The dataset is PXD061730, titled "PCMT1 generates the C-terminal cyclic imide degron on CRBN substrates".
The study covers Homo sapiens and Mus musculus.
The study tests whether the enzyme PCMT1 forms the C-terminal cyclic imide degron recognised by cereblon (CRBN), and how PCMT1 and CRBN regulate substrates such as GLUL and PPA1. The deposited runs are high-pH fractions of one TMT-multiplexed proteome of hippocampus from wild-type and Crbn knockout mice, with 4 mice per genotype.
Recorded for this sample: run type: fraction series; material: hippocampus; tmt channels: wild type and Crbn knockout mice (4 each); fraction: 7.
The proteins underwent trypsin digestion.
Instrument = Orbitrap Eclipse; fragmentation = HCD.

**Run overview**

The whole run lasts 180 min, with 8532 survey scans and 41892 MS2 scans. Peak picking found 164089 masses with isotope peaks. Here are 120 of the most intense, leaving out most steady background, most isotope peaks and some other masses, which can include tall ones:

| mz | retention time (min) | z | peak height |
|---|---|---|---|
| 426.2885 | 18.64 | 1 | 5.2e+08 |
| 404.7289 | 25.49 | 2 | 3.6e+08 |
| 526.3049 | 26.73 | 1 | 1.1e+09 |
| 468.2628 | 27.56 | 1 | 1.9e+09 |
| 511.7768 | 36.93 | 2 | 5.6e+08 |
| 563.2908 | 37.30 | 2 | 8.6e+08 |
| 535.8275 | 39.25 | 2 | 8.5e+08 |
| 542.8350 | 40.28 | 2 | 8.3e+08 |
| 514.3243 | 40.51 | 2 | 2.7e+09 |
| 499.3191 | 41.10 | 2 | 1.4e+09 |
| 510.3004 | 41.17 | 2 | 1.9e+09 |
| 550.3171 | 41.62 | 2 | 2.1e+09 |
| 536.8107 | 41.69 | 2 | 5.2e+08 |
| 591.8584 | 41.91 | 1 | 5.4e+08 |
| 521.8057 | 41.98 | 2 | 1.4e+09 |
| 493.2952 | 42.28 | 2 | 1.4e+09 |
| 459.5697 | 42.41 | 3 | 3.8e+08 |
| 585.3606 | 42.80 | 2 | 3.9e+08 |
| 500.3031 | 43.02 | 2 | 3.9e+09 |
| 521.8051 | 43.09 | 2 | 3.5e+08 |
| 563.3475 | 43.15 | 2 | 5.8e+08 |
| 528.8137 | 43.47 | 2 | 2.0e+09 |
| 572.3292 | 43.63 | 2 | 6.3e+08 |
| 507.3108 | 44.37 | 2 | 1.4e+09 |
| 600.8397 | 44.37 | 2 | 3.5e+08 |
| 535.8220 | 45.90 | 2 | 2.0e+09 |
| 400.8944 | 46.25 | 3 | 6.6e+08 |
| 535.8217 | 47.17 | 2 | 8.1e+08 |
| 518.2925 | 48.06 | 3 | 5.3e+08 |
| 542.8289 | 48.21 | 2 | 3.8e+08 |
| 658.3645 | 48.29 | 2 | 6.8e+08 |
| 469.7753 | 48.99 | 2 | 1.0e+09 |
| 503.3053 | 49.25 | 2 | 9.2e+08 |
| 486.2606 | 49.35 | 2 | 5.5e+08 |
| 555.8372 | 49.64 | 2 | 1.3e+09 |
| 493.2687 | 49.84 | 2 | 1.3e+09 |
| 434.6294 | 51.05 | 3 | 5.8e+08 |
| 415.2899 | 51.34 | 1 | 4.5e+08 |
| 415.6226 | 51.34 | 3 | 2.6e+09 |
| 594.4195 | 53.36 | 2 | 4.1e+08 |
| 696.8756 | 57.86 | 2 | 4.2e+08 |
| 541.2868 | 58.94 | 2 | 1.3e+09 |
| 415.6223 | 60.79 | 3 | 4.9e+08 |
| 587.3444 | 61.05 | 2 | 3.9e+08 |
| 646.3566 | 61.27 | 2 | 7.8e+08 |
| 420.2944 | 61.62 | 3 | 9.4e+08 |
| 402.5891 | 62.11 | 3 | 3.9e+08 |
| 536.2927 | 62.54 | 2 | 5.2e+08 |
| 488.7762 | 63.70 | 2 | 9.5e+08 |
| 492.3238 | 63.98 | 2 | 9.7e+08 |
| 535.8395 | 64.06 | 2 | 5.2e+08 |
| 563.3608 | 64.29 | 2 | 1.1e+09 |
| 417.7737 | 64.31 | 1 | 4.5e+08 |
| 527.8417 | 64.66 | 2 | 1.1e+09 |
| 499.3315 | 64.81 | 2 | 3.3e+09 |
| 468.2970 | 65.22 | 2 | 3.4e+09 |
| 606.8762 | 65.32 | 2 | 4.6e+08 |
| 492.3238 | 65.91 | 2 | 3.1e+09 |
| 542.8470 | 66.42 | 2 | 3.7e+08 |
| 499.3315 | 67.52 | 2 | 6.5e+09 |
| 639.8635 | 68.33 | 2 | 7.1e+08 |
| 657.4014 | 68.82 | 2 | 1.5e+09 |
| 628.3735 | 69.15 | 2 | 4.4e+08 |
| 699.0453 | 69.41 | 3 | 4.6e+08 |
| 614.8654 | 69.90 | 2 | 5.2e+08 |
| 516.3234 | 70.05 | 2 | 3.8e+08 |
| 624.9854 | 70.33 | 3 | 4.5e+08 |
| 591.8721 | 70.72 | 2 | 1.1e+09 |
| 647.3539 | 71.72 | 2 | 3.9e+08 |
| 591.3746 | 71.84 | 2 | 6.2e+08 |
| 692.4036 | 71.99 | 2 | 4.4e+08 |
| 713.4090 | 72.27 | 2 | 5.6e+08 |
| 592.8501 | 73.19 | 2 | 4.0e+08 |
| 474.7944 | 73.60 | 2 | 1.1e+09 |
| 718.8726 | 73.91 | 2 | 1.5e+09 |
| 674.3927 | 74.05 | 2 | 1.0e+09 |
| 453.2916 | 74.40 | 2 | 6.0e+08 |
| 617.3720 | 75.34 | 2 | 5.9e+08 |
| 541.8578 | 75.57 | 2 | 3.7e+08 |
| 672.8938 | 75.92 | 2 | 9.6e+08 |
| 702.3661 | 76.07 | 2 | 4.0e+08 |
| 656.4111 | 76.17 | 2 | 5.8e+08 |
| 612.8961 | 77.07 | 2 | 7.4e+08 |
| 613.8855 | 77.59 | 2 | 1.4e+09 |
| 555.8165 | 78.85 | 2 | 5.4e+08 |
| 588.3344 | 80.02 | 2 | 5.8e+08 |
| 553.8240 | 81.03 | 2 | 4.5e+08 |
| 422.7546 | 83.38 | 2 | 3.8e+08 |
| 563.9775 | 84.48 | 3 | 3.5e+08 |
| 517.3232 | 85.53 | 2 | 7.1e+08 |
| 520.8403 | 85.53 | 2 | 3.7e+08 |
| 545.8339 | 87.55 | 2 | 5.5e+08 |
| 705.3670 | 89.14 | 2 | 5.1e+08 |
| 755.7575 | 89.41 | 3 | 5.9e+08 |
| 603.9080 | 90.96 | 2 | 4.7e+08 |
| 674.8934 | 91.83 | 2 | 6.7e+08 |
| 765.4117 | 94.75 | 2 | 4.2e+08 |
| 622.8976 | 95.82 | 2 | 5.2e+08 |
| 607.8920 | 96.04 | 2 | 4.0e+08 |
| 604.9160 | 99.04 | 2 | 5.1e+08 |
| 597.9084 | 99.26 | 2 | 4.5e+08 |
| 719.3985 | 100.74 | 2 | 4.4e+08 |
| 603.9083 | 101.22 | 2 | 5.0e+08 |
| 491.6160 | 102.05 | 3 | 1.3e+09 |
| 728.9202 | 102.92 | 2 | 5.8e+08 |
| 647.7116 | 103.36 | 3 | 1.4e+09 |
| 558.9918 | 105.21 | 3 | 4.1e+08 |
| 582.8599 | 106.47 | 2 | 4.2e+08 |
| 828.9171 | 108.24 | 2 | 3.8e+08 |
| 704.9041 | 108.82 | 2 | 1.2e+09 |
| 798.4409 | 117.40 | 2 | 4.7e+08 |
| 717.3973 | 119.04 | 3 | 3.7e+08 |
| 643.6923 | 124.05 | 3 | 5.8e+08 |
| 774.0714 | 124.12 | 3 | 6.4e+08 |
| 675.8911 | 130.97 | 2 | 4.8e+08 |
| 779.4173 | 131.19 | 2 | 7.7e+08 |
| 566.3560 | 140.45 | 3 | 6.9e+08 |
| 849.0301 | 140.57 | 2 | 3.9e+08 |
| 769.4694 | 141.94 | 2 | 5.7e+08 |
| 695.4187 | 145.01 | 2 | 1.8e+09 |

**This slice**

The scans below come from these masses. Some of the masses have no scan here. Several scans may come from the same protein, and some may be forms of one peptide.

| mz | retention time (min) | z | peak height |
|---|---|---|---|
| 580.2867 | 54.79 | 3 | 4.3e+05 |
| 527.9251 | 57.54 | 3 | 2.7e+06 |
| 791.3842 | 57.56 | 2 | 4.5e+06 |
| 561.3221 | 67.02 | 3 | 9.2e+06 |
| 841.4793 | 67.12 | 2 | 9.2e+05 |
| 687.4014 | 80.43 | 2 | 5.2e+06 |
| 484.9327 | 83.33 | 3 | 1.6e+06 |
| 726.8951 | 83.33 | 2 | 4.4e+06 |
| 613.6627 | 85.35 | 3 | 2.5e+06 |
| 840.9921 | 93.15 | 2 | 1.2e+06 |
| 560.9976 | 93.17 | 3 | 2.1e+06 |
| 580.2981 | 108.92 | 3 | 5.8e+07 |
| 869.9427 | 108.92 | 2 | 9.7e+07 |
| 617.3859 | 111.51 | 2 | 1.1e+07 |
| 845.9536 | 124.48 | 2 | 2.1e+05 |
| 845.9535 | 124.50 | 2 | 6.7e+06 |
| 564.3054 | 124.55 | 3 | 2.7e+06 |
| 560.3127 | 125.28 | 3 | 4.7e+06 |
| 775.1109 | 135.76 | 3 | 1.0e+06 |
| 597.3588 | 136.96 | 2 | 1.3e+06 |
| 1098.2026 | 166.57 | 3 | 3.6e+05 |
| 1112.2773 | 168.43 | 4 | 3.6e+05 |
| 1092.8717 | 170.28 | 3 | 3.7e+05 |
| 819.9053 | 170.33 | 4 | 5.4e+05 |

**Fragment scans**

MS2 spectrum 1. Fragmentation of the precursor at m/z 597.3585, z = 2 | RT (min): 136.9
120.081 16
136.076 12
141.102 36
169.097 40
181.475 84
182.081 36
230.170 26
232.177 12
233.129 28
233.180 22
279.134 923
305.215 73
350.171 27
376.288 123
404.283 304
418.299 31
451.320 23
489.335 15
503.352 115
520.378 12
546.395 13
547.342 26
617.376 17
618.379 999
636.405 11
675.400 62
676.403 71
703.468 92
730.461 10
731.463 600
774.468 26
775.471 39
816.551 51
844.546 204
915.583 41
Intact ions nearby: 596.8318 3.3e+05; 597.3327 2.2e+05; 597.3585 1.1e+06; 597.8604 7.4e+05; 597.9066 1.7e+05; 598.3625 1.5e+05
Identified fragments:
ion	m/z
y1 +Y	182.081
y2 +P	279.134
y3 +A	350.171
b1 +(+304.21)-V	404.283
b2 +V	503.352
b3 +D	618.379
b4 +L	731.463
b5 +L	844.546
b6 +A	915.583
a1	376.288
a4	703.468
a5	816.551
internal AP-CO	141.102
internal AP	169.097
imm(Y)	136.076
cleaved tag	305.215
Suggested sequence: (+304.21)-VVDLLAPY, probability 0.99

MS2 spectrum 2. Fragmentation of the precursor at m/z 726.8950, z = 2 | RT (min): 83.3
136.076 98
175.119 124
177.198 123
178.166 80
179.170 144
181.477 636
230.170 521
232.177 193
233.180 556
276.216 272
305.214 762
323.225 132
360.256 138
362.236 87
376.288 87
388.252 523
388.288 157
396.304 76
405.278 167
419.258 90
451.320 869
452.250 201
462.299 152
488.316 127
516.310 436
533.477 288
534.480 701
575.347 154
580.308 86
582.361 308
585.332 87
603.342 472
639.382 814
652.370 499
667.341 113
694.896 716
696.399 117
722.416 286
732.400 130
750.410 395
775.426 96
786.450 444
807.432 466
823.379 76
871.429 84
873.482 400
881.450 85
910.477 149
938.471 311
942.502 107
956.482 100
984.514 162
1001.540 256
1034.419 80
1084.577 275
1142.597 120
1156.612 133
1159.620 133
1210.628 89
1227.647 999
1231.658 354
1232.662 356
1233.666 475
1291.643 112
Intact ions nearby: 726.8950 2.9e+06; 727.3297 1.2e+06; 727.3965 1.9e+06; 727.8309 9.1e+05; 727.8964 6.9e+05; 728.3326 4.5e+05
Identified fragments:
ion	m/z
y1 +K(+304.21)	451.320
y2 +M	582.361
y3 +G	639.382
y4 +F	786.450
y5 +S	873.482
y6 +Q	1001.540
b1 +(+304.21)-M(+15.99)	452.250
b2 +Q	580.308
b3 +S	667.341
b5 +FG	871.429
y6-NH3	984.514
b2-CH4SO	516.310
b3-CH4SO	603.342
b4-CH4SO	750.410
b5-CH4SO	807.432
b6-CH4SO	938.471
precursor-CH4SO++	694.896
cleaved tag	305.214
Suggested sequence: (+304.21)-M(+15.99)QSFGMK(+304.21), probability 0.99

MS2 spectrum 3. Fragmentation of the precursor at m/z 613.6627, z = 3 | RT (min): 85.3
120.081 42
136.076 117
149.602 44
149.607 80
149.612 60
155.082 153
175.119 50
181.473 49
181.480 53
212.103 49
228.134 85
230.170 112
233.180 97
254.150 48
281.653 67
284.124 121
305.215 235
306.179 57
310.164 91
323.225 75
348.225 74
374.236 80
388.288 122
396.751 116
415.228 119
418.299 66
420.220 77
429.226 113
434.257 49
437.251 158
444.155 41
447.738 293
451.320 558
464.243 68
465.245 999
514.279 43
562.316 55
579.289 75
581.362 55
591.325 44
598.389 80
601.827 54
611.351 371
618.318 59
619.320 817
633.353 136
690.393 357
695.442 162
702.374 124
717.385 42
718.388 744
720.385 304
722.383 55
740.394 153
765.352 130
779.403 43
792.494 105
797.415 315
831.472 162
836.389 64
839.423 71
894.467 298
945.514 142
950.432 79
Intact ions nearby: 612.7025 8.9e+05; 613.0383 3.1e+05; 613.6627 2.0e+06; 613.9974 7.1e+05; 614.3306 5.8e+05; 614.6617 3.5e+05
Identified fragments:
ion	m/z
y1 +K(+304.21)	451.320
y2 +F	598.389
y3 +P	695.442
y3++	348.225
y4 +P	792.494
y4++	396.751
b1 +(+304.21)-C(+57.02)	465.245
b2 +N	579.289
b4 +AD	765.352
b5 +A	836.389
b6 +N	950.432
y2-NH3	581.362
a1	437.251
imm(F)	120.081
cleaved tag	305.215
Suggested sequence: (+304.21)-C(+57.02)NADANPPPFK(+304.21), probability 0.99

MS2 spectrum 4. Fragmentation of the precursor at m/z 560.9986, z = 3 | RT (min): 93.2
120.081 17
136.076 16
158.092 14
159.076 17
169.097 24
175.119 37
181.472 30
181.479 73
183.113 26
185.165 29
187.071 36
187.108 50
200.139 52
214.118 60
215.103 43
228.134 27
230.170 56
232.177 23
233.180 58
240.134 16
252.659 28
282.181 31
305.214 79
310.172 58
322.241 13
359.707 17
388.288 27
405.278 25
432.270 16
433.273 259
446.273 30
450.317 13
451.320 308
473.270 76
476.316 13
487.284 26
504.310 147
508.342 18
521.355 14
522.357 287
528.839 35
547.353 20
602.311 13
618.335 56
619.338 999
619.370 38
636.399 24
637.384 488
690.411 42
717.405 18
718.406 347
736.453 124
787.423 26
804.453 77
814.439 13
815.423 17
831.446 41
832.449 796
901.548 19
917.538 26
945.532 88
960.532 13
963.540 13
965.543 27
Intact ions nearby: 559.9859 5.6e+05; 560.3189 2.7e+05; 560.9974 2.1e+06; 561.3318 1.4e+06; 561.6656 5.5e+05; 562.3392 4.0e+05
Identified fragments:
ion	m/z
y1 +K(+304.21)	451.320
y2 +A	522.357
y3 +N(+0.98)	637.384
y4 +V	736.453
b1 +(+304.21)-Q	433.273
b2 +A	504.310
b3 +D	619.338
b4 +V	718.406
b5 +N	832.449
b6 +L	945.532
y3-H2O	619.370
b2-NH3	487.284
b3-NH3	602.311
b5-H2O	814.439
b5-NH3	815.423
a1	405.278
a2	476.316
a4	690.411
a5	804.453
a6	917.538
internal AD-CO	159.076
internal AD	187.071
internal DV-CO	187.108
internal NL-CO	200.139
internal VN	214.118
internal DV	215.103
internal NL	228.134
cleaved tag	305.214
Suggested sequence: (+304.21)-QADVNLVN(+0.98)AK(+304.21), probability 0.99

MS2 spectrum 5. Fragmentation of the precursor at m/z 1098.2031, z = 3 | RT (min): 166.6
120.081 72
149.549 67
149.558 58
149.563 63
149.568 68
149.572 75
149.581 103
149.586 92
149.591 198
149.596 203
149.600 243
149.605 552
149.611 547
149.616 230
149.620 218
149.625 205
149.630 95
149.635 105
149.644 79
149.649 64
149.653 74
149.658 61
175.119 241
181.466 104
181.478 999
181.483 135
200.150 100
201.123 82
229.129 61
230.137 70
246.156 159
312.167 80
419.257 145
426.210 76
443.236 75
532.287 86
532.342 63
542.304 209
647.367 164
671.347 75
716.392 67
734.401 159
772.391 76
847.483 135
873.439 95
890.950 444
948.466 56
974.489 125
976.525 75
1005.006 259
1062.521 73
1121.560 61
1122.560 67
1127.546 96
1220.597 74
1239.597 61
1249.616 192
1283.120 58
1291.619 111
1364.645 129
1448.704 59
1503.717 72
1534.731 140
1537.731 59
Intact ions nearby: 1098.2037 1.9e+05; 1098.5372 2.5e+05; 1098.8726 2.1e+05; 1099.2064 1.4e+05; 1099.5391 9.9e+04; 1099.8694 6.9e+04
Identified fragments:
ion	m/z
y1 +R	175.119
y2 +A	246.156
b1 +(+304.21)-N	419.257
b2 +L	532.342
b3 +D	647.367
b4 +S	734.401
b5 +L	847.483
b6 +E	976.525
b8 +ED	1220.597
b10 +LD	1448.704
y2-NH3	229.129
y4-CH4SO	443.236
y5-CH4SO	542.304
y6-CH4SO	671.347
y7-CH4SO	772.391
y8-CH4SO	873.439
y9-CH4SO	974.489
y10-CH4SO	1121.560
y11-CH4SO	1249.616
y12-CH4SO	1364.645
b4-H2O	716.392
imm(F)	120.081
y10-CH4SO iso1	1122.560
Suggested sequence: (+304.21)-NLDSLEEDLDFLRDQFTTTEVNM(+15.99)AR, probability 0.90

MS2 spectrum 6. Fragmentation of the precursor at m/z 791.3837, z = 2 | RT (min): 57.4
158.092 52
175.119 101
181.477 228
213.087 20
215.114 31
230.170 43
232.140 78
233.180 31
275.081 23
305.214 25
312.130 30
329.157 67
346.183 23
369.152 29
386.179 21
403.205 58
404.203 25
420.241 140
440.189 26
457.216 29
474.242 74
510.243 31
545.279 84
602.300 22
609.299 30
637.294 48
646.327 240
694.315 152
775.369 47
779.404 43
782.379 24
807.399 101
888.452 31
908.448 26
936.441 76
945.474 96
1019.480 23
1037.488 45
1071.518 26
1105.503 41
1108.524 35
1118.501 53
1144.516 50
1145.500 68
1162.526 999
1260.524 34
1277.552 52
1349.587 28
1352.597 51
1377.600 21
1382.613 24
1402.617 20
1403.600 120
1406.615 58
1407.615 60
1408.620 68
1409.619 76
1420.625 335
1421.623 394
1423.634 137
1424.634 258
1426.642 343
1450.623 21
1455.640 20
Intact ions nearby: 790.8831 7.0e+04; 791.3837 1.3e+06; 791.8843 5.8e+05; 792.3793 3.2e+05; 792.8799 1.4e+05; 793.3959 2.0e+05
Identified fragments:
ion	m/z
y1 +R	175.119
y2 +G	232.140
y3 +N	346.183
y4 +G	403.205
y5 +A	474.242
y6 +A	545.279
y7 +T	646.327
y8 +E	775.369
y9 +L	888.452
y10 +G	945.474
y11 +C(+57.02)	1105.503
y12 +G	1162.526
b1 +(+304.21)-D	420.241
b3 +GC(+57.02)	637.294
b4 +G	694.315
b5 +L	807.399
b6 +E	936.441
b7 +T	1037.488
b8 +A	1108.524
y1-NH3	158.092
y2-NH3	215.114
y3-NH3	329.157
y4-NH3	386.179
y5-NH3	457.216
y12-H2O	1144.516
y12-NH3	1145.500
b7-H2O	1019.480
a3	609.299
a5	779.404
a6	908.448
precursor-H2O++	782.379
internal GC(+57.02)G	275.081
cleaved tag	305.214
Suggested sequence: (+304.21)-DGC(+57.02)GLETAAGNGR, probability 0.99

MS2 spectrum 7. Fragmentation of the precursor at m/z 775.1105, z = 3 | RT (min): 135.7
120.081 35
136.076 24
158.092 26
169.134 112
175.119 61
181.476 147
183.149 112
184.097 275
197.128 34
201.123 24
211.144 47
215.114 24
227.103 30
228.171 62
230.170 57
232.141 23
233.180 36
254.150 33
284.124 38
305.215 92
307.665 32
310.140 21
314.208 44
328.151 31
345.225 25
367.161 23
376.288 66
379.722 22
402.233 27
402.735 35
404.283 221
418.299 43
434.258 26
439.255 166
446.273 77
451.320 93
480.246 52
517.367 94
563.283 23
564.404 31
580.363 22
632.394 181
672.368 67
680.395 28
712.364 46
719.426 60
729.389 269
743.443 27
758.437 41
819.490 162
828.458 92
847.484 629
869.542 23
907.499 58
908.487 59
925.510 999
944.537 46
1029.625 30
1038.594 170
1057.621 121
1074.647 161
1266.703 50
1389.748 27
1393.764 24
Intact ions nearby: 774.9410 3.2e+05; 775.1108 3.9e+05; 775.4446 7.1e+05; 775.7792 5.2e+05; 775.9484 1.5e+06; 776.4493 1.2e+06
Identified fragments:
ion	m/z
y1 +R	175.119
y2 +G	232.141
y3 +L	345.225
y4 +T	446.273
y6 +PE	672.368
y7 +G	729.389
y8 +V	828.458
y9 +P	925.510
y10 +I	1038.594
y11 +K(+100.02)	1266.703
b1 +(+304.21)-V	404.283
b2 +L	517.367
b3 +D	632.394
b4 +S	719.426
b6 +GA	847.484
b7 +P	944.537
b8 +I	1057.621
y1-NH3	158.092
y2-NH3	215.114
y7-NH3	712.364
y9-H2O	907.499
y9-NH3	908.487
b5-H2O	758.437
a1	376.288
a6	819.490
a8	1029.625
internal PV-CO	169.134
internal PI-CO	183.149
internal PV	197.128
internal PI	211.144
internal PE	227.103
internal PVG	254.150
internal GPE	284.124
internal PET-H2O	310.140
internal PET	328.151
internal PIK(+100.02)	439.255
internal PVGPE	480.246
cleaved tag	305.215
Suggested sequence: (+304.21)-VLDSGAPIK(+100.02)IPVGPETLGR, probability 0.90

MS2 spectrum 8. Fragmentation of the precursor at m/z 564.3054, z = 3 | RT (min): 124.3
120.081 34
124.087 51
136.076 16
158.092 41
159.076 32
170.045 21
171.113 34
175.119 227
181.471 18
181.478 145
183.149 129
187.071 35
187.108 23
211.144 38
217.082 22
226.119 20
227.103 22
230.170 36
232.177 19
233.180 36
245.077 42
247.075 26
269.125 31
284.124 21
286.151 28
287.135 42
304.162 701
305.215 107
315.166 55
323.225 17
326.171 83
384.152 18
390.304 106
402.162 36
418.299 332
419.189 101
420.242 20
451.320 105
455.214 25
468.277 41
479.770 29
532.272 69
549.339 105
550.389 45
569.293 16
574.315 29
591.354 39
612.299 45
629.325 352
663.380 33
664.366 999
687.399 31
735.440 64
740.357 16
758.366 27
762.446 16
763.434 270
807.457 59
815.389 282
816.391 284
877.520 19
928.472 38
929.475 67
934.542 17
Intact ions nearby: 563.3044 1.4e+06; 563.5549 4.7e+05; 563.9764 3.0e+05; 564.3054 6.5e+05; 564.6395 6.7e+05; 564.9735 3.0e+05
Identified fragments:
ion	m/z
y1 +R	175.119
y2 +E	304.162
y3 +D	419.189
y4 +I	532.272
y5 +P	629.325
y5++	315.166
y6 +E	758.366
y7 +G	815.389
y8 +I	928.472
b1 +(+304.21)-I	418.299
b2 +M	549.339
b3 +N(+0.98)	664.366
b4 +V	763.434
y1-NH3	158.092
y2-H2O	286.151
y2-NH3	287.135
y3-NH3	402.162
y5-NH3	612.299
y6-H2O	740.357
a1	390.304
a4	735.440
internal GE-CO	159.076
internal IG	171.113
internal PI-CO	183.149
internal GE	187.071
internal PI	211.144
internal DE-CO	217.082
internal EP	227.103
internal DE	245.077
internal MN(+0.98)	247.075
internal GEP	284.124
internal PID	326.171
internal EPID	455.214
cleaved tag	305.215
y7 iso1	816.391
Suggested sequence: (+304.21)-IMN(+0.98)VIGEPIDER, probability 0.99

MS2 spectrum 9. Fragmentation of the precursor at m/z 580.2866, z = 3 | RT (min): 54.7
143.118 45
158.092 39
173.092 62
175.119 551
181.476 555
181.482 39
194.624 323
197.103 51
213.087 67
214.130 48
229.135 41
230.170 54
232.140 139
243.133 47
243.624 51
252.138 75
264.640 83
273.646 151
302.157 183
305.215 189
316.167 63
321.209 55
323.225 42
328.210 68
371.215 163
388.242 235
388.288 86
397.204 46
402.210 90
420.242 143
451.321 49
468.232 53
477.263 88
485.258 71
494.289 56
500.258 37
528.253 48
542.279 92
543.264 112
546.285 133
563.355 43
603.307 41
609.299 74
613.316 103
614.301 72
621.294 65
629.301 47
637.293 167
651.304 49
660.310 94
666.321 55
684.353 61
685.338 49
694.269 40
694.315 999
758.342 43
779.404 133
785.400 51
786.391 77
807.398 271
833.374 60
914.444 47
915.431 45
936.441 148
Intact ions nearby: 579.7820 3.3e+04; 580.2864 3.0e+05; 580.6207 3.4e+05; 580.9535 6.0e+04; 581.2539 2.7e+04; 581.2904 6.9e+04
Against scan 6, the neutral mass is about 157.09 Da heavier. The peaks in common include scan 6's b1, b3, b4, b5, b6 and y1.
Identified fragments:
ion	m/z
y1 +R	175.119
y3 +GR	388.242
y3++	194.624
y4++ +N(+0.98)	252.138
y6++ +AG	316.167
y8++ +TA	402.210
y13++	660.310
b1 +(+304.21)-D	420.242
b2 +G	477.263
b3 +C(+57.02)	637.293
b4 +G	694.315
b5 +L	807.398
b6 +E	936.441
y1-NH3	158.092
y3-NH3	371.215
y4-H2O	485.258
y4-NH3++	243.624
y5-NH3	543.264
y6-NH3	614.301
y7-NH3	685.338
y8-H2O	785.400
y8-NH3	786.391
y9-H2O	914.444
y9-NH3	915.431
y13-H2O++	651.304
a3	609.299
a4	666.321
a5	779.404
internal TA	173.092
internal GR	214.130
internal LE	243.133
cleaved tag	305.215
Suggested sequence: (+304.21)-DGC(+57.02)GLETAAGN(+0.98)GRR, probability 0.98

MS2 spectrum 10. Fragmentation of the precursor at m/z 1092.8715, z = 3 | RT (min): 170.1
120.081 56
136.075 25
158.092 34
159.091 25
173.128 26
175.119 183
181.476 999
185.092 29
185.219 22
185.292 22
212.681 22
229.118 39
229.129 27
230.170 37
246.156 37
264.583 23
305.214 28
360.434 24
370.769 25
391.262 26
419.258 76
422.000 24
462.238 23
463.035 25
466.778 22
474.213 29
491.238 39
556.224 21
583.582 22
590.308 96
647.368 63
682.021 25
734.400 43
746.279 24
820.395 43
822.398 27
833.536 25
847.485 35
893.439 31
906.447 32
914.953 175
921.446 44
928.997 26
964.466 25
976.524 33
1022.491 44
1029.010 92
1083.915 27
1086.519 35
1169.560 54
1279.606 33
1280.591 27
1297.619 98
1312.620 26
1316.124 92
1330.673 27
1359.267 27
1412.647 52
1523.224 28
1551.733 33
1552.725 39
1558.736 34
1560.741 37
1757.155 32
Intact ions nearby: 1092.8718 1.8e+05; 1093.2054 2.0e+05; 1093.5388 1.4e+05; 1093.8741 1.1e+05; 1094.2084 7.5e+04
Compared with scan 5, the neutral mass is about 15.99 Da lighter. Recurring here: that scan's b1, b3, b4, b5, b6, y1 and y2.
Identified fragments:
ion	m/z
y1 +R	175.119
y2 +A	246.156
y4 +NM	491.238
y5 +V	590.308
y7 +TE	820.395
y8 +T	921.446
y9 +T	1022.491
y10 +F	1169.560
y11 +Q	1297.619
y12 +D	1412.647
y15++ +FLR	914.953
y17++ +LD	1029.010
y18++ +D	1086.519
b1 +(+304.21)-N	419.258
b3 +LD	647.368
b4 +S	734.400
b5 +L	847.485
b6 +E	976.524
b24++	1551.733
y1-NH3	158.092
y2-NH3	229.129
y4-NH3	474.213
y11-H2O	1279.606
y11-NH3	1280.591
y15-NH3++	906.447
a1	391.262
internal LD	229.118
imm(F)	120.081
cleaved tag	305.214
Suggested sequence: (+304.21)-NLDSLEEDLDFLRDQFTTTEVNMAR, probability 0.99

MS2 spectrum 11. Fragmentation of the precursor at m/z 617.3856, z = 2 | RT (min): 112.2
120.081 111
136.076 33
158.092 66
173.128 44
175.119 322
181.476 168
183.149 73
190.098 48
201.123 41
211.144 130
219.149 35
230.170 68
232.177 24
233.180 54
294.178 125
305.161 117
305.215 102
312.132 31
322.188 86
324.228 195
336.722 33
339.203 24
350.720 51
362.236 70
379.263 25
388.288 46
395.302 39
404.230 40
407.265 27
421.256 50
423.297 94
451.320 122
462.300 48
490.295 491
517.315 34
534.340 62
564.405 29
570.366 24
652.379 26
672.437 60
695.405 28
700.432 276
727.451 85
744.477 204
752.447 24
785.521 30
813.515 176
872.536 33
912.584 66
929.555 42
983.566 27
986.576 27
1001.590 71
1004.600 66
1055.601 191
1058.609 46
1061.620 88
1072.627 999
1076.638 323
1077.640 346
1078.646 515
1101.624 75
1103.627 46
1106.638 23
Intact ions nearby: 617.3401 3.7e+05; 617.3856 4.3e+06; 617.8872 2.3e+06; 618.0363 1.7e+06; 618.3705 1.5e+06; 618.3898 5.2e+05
Identified fragments:
ion	m/z
y1 +R	175.119
y2 +F	322.188
y3 +V	421.256
y4 +L	534.340
y6 +PL	744.477
y7 +Q	872.536
b1 +(+304.21)-G	362.236
b2 +Q	490.295
b4 +PL	700.432
b5 +L	813.515
b6 +V	912.584
y1-NH3	158.092
y2-NH3	305.161
y3-NH3	404.230
y4-NH3	517.315
y6-NH3	727.451
a2	462.300
a4	672.437
a5	785.521
internal PLL	324.228
internal QPL	339.203
internal PLLV	423.297
internal PLLVF	570.366
imm(F)	120.081
cleaved tag	305.215
Suggested sequence: (+304.21)-GQPLLVFR, probability 0.99

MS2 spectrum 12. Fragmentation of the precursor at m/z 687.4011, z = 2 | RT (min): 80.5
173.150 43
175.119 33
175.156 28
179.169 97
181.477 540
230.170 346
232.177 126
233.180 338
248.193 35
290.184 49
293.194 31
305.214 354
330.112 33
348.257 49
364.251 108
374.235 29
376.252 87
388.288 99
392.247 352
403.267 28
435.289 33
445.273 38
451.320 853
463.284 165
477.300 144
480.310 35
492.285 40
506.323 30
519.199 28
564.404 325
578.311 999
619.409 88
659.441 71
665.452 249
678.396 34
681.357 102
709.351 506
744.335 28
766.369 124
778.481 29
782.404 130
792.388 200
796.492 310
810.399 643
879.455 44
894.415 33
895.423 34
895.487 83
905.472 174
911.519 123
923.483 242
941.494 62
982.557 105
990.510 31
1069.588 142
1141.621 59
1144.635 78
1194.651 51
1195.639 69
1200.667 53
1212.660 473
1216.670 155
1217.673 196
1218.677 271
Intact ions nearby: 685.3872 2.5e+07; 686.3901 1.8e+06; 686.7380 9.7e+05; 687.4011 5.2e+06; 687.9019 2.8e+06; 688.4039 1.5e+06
Identified fragments:
ion	m/z
y1 +K(+304.21)	451.320
y2 +I	564.404
y3 +T	665.452
y4 +M	796.492
y5 +D	911.519
y6 +A	982.557
b1 +(+304.21)-S	392.247
b2 +A	463.284
b3 +D	578.311
b4 +M	709.351
b5 +T	810.399
b6 +I	923.483
y4-H2O	778.481
b2-H2O	445.273
b5-H2O	792.388
b6-H2O	905.472
a1	364.251
a2	435.289
a4	681.357
a5	782.404
a6	895.487
precursor-H2O++	678.396
cleaved tag	305.214
Suggested sequence: (+304.21)-SADMTIK(+304.21), probability 0.99

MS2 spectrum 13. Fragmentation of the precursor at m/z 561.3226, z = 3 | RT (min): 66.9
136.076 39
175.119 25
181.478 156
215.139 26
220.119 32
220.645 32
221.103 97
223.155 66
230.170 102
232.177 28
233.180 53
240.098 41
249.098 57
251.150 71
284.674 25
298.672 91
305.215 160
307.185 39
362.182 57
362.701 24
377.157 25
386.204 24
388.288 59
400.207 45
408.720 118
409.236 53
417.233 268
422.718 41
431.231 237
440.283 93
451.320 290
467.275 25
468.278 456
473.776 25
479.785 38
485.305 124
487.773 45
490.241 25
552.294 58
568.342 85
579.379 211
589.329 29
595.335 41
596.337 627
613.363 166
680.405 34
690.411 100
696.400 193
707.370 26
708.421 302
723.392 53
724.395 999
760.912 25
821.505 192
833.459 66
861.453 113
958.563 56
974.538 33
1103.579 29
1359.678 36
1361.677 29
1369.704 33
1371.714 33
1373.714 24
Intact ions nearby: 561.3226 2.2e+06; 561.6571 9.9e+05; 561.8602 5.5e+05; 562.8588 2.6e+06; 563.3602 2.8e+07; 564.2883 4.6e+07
Identified fragments:
ion	m/z
y1 +K(+304.21)	451.320
y2 +Q	579.379
y3 +E	708.421
y4 +L	821.505
y5 +H	958.563
y5++	479.785
b1 +(+304.21)-Y	468.278
b2 +Q	596.337
b3 +Q	724.395
b4 +H	861.453
b4++	431.231
b5 +L	974.538
b5++	487.773
b6 +E	1103.579
b6++	552.294
y3-H2O	690.411
b3-NH3	707.370
b4-NH3++	422.718
a1	440.283
a2	568.342
a3	696.400
a4	833.459
internal HL-CO	223.155
internal HL	251.150
imm(Y)	136.076
cleaved tag	305.215
Suggested sequence: (+304.21)-YQQHLEQK(+304.21), probability 0.99

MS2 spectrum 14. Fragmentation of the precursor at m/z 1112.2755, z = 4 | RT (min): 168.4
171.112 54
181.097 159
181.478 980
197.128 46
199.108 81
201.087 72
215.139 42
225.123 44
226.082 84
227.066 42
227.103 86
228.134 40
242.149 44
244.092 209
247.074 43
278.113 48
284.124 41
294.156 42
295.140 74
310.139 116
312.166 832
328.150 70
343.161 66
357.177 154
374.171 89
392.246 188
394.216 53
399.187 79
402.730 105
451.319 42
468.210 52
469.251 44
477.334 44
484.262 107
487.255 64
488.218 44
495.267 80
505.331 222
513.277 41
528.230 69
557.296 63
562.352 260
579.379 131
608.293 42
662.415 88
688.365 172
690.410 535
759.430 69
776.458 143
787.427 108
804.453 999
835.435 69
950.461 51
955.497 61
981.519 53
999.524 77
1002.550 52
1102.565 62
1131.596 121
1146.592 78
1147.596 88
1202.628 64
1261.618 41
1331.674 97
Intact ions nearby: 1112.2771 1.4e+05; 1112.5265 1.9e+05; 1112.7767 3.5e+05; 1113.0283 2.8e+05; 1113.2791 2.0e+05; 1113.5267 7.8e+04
Identified fragments: none
Suggested sequence: no reliable match

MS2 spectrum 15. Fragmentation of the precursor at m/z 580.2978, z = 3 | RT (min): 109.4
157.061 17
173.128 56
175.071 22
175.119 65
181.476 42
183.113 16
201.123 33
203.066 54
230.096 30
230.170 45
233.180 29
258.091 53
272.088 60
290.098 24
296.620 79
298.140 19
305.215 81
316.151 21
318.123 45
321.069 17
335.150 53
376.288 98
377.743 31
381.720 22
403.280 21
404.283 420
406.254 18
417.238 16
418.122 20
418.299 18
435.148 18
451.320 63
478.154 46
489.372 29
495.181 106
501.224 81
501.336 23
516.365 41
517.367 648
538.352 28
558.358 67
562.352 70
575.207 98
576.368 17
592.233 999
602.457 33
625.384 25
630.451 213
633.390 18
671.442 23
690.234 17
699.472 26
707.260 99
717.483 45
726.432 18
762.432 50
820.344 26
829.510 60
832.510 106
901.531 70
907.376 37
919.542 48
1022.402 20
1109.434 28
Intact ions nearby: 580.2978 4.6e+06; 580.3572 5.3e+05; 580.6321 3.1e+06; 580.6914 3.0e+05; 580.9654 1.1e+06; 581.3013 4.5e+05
Identified fragments:
ion	m/z
y1 +R	175.119
y2 +C(+57.02)	335.150
y3 +C(+57.02)	495.181
y4 +P	592.233
y4++	296.620
y5 +D	707.260
y6 +L	820.344
y7 +S	907.376
y8 +D	1022.402
y9 +S	1109.434
b1 +(+304.21)-V	404.283
b2 +L	517.367
b3 +I	630.451
b4 +S	717.483
b5 +D	832.510
b6 +S	919.542
y2-NH3	318.123
y3-NH3	478.154
y4-NH3	575.207
y5-NH3	690.234
b4-H2O	699.472
b6-H2O	901.531
a1	376.288
a2	489.372
a3	602.457
internal IS-CO	173.128
internal SD-CO	175.071
internal IS-H2O	183.113
internal IS	201.123
internal SD	203.066
internal PC(+57.02)-CO	230.096
internal PC(+57.02)	258.091
internal SDS-H2O	272.088
internal SDS	290.098
internal ISD-H2O	298.140
internal ISD	316.151
internal C(+57.02)C(+57.02)	321.069
internal PC(+57.02)C(+57.02)	418.122
cleaved tag	305.215
Suggested sequence: (+304.21)-VLISDSLDPC(+57.02)C(+57.02)R, probability 0.99

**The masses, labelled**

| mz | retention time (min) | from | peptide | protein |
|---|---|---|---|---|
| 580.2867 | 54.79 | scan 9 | (+304.21)-DGC(+57.02)GLETAAGN(+0.98)GRR | Vbp1 |
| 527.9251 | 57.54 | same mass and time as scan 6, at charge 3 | (+304.21)-DGC(+57.02)GLETAAGNGR | Vbp1 |
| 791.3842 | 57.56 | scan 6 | (+304.21)-DGC(+57.02)GLETAAGNGR | Vbp1 |
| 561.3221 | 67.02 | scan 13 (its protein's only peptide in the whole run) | (+304.21)-YQQHLEQK(+304.21) | Wdr47 (rests on one peptide) |
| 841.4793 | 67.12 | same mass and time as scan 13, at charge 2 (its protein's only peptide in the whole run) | (+304.21)-YQQHLEQK(+304.21) | Wdr47 (rests on one peptide) |
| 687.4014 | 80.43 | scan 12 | (+304.21)-SADMTIK(+304.21) | Pafah1b1 |
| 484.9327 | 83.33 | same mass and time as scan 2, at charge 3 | (+304.21)-M(+15.99)QSFGMK(+304.21) | Phgdh |
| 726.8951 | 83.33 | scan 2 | (+304.21)-M(+15.99)QSFGMK(+304.21) | Phgdh |
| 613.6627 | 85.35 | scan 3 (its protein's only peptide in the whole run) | (+304.21)-C(+57.02)NADANPPPFK(+304.21) | Nectin3 (rests on one peptide) |
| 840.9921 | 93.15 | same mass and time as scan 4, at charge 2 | (+304.21)-QADVNLVN(+0.98)AK(+304.21) | Phgdh |
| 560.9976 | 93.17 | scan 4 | (+304.21)-QADVNLVN(+0.98)AK(+304.21) | Phgdh |
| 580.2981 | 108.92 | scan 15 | (+304.21)-VLISDSLDPC(+57.02)C(+57.02)R | Phgdh |
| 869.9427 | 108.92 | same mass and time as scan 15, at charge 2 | (+304.21)-VLISDSLDPC(+57.02)C(+57.02)R | Phgdh |
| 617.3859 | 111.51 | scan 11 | (+304.21)-GQPLLVFR | Phgdh |
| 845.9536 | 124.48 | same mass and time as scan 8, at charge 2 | (+304.21)-IMN(+0.98)VIGEPIDER | Atp5f1b |
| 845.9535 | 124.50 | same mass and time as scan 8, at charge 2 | (+304.21)-IMN(+0.98)VIGEPIDER | Atp5f1b |
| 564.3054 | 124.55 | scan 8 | (+304.21)-IMN(+0.98)VIGEPIDER | Atp5f1b |
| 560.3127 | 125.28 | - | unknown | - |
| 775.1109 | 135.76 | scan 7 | (+304.21)-VLDSGAPIK(+100.02)IPVGPETLGR | Atp5f1b |
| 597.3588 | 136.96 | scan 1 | (+304.21)-VVDLLAPY | Atp5f1b |
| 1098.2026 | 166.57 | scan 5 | (+304.21)-NLDSLEEDLDFLRDQFTTTEVNM(+15.99)AR | Vbp1 |
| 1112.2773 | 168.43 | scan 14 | unknown | - |
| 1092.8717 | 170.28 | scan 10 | (+304.21)-NLDSLEEDLDFLRDQFTTTEVNMAR | Vbp1 |
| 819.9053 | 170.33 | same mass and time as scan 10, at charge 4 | (+304.21)-NLDSLEEDLDFLRDQFTTTEVNMAR | Vbp1 |

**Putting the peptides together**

- Scans 1, 7 and 8: 3 peptides of ATP synthase F(1) complex catalytic subunit beta, mitochondrial (Atp5f1b, P56480). These scans cover residues 125-155 and 189-196 of its 529 residues.
- Scans 2, 4, 11 and 15: 4 peptides of D-3-phosphoglycerate dehydrogenase (Phgdh, Q61753). These scans cover residues 9-20, 164-170, 385-394 and 462-469 of its 533 residues.
- Scans 5, 6, 9 and 10: 3 peptides of Prefoldin subunit 3 (Vbp1, P61759). These scans cover residues 6-19 and 153-177 of its 196 residues.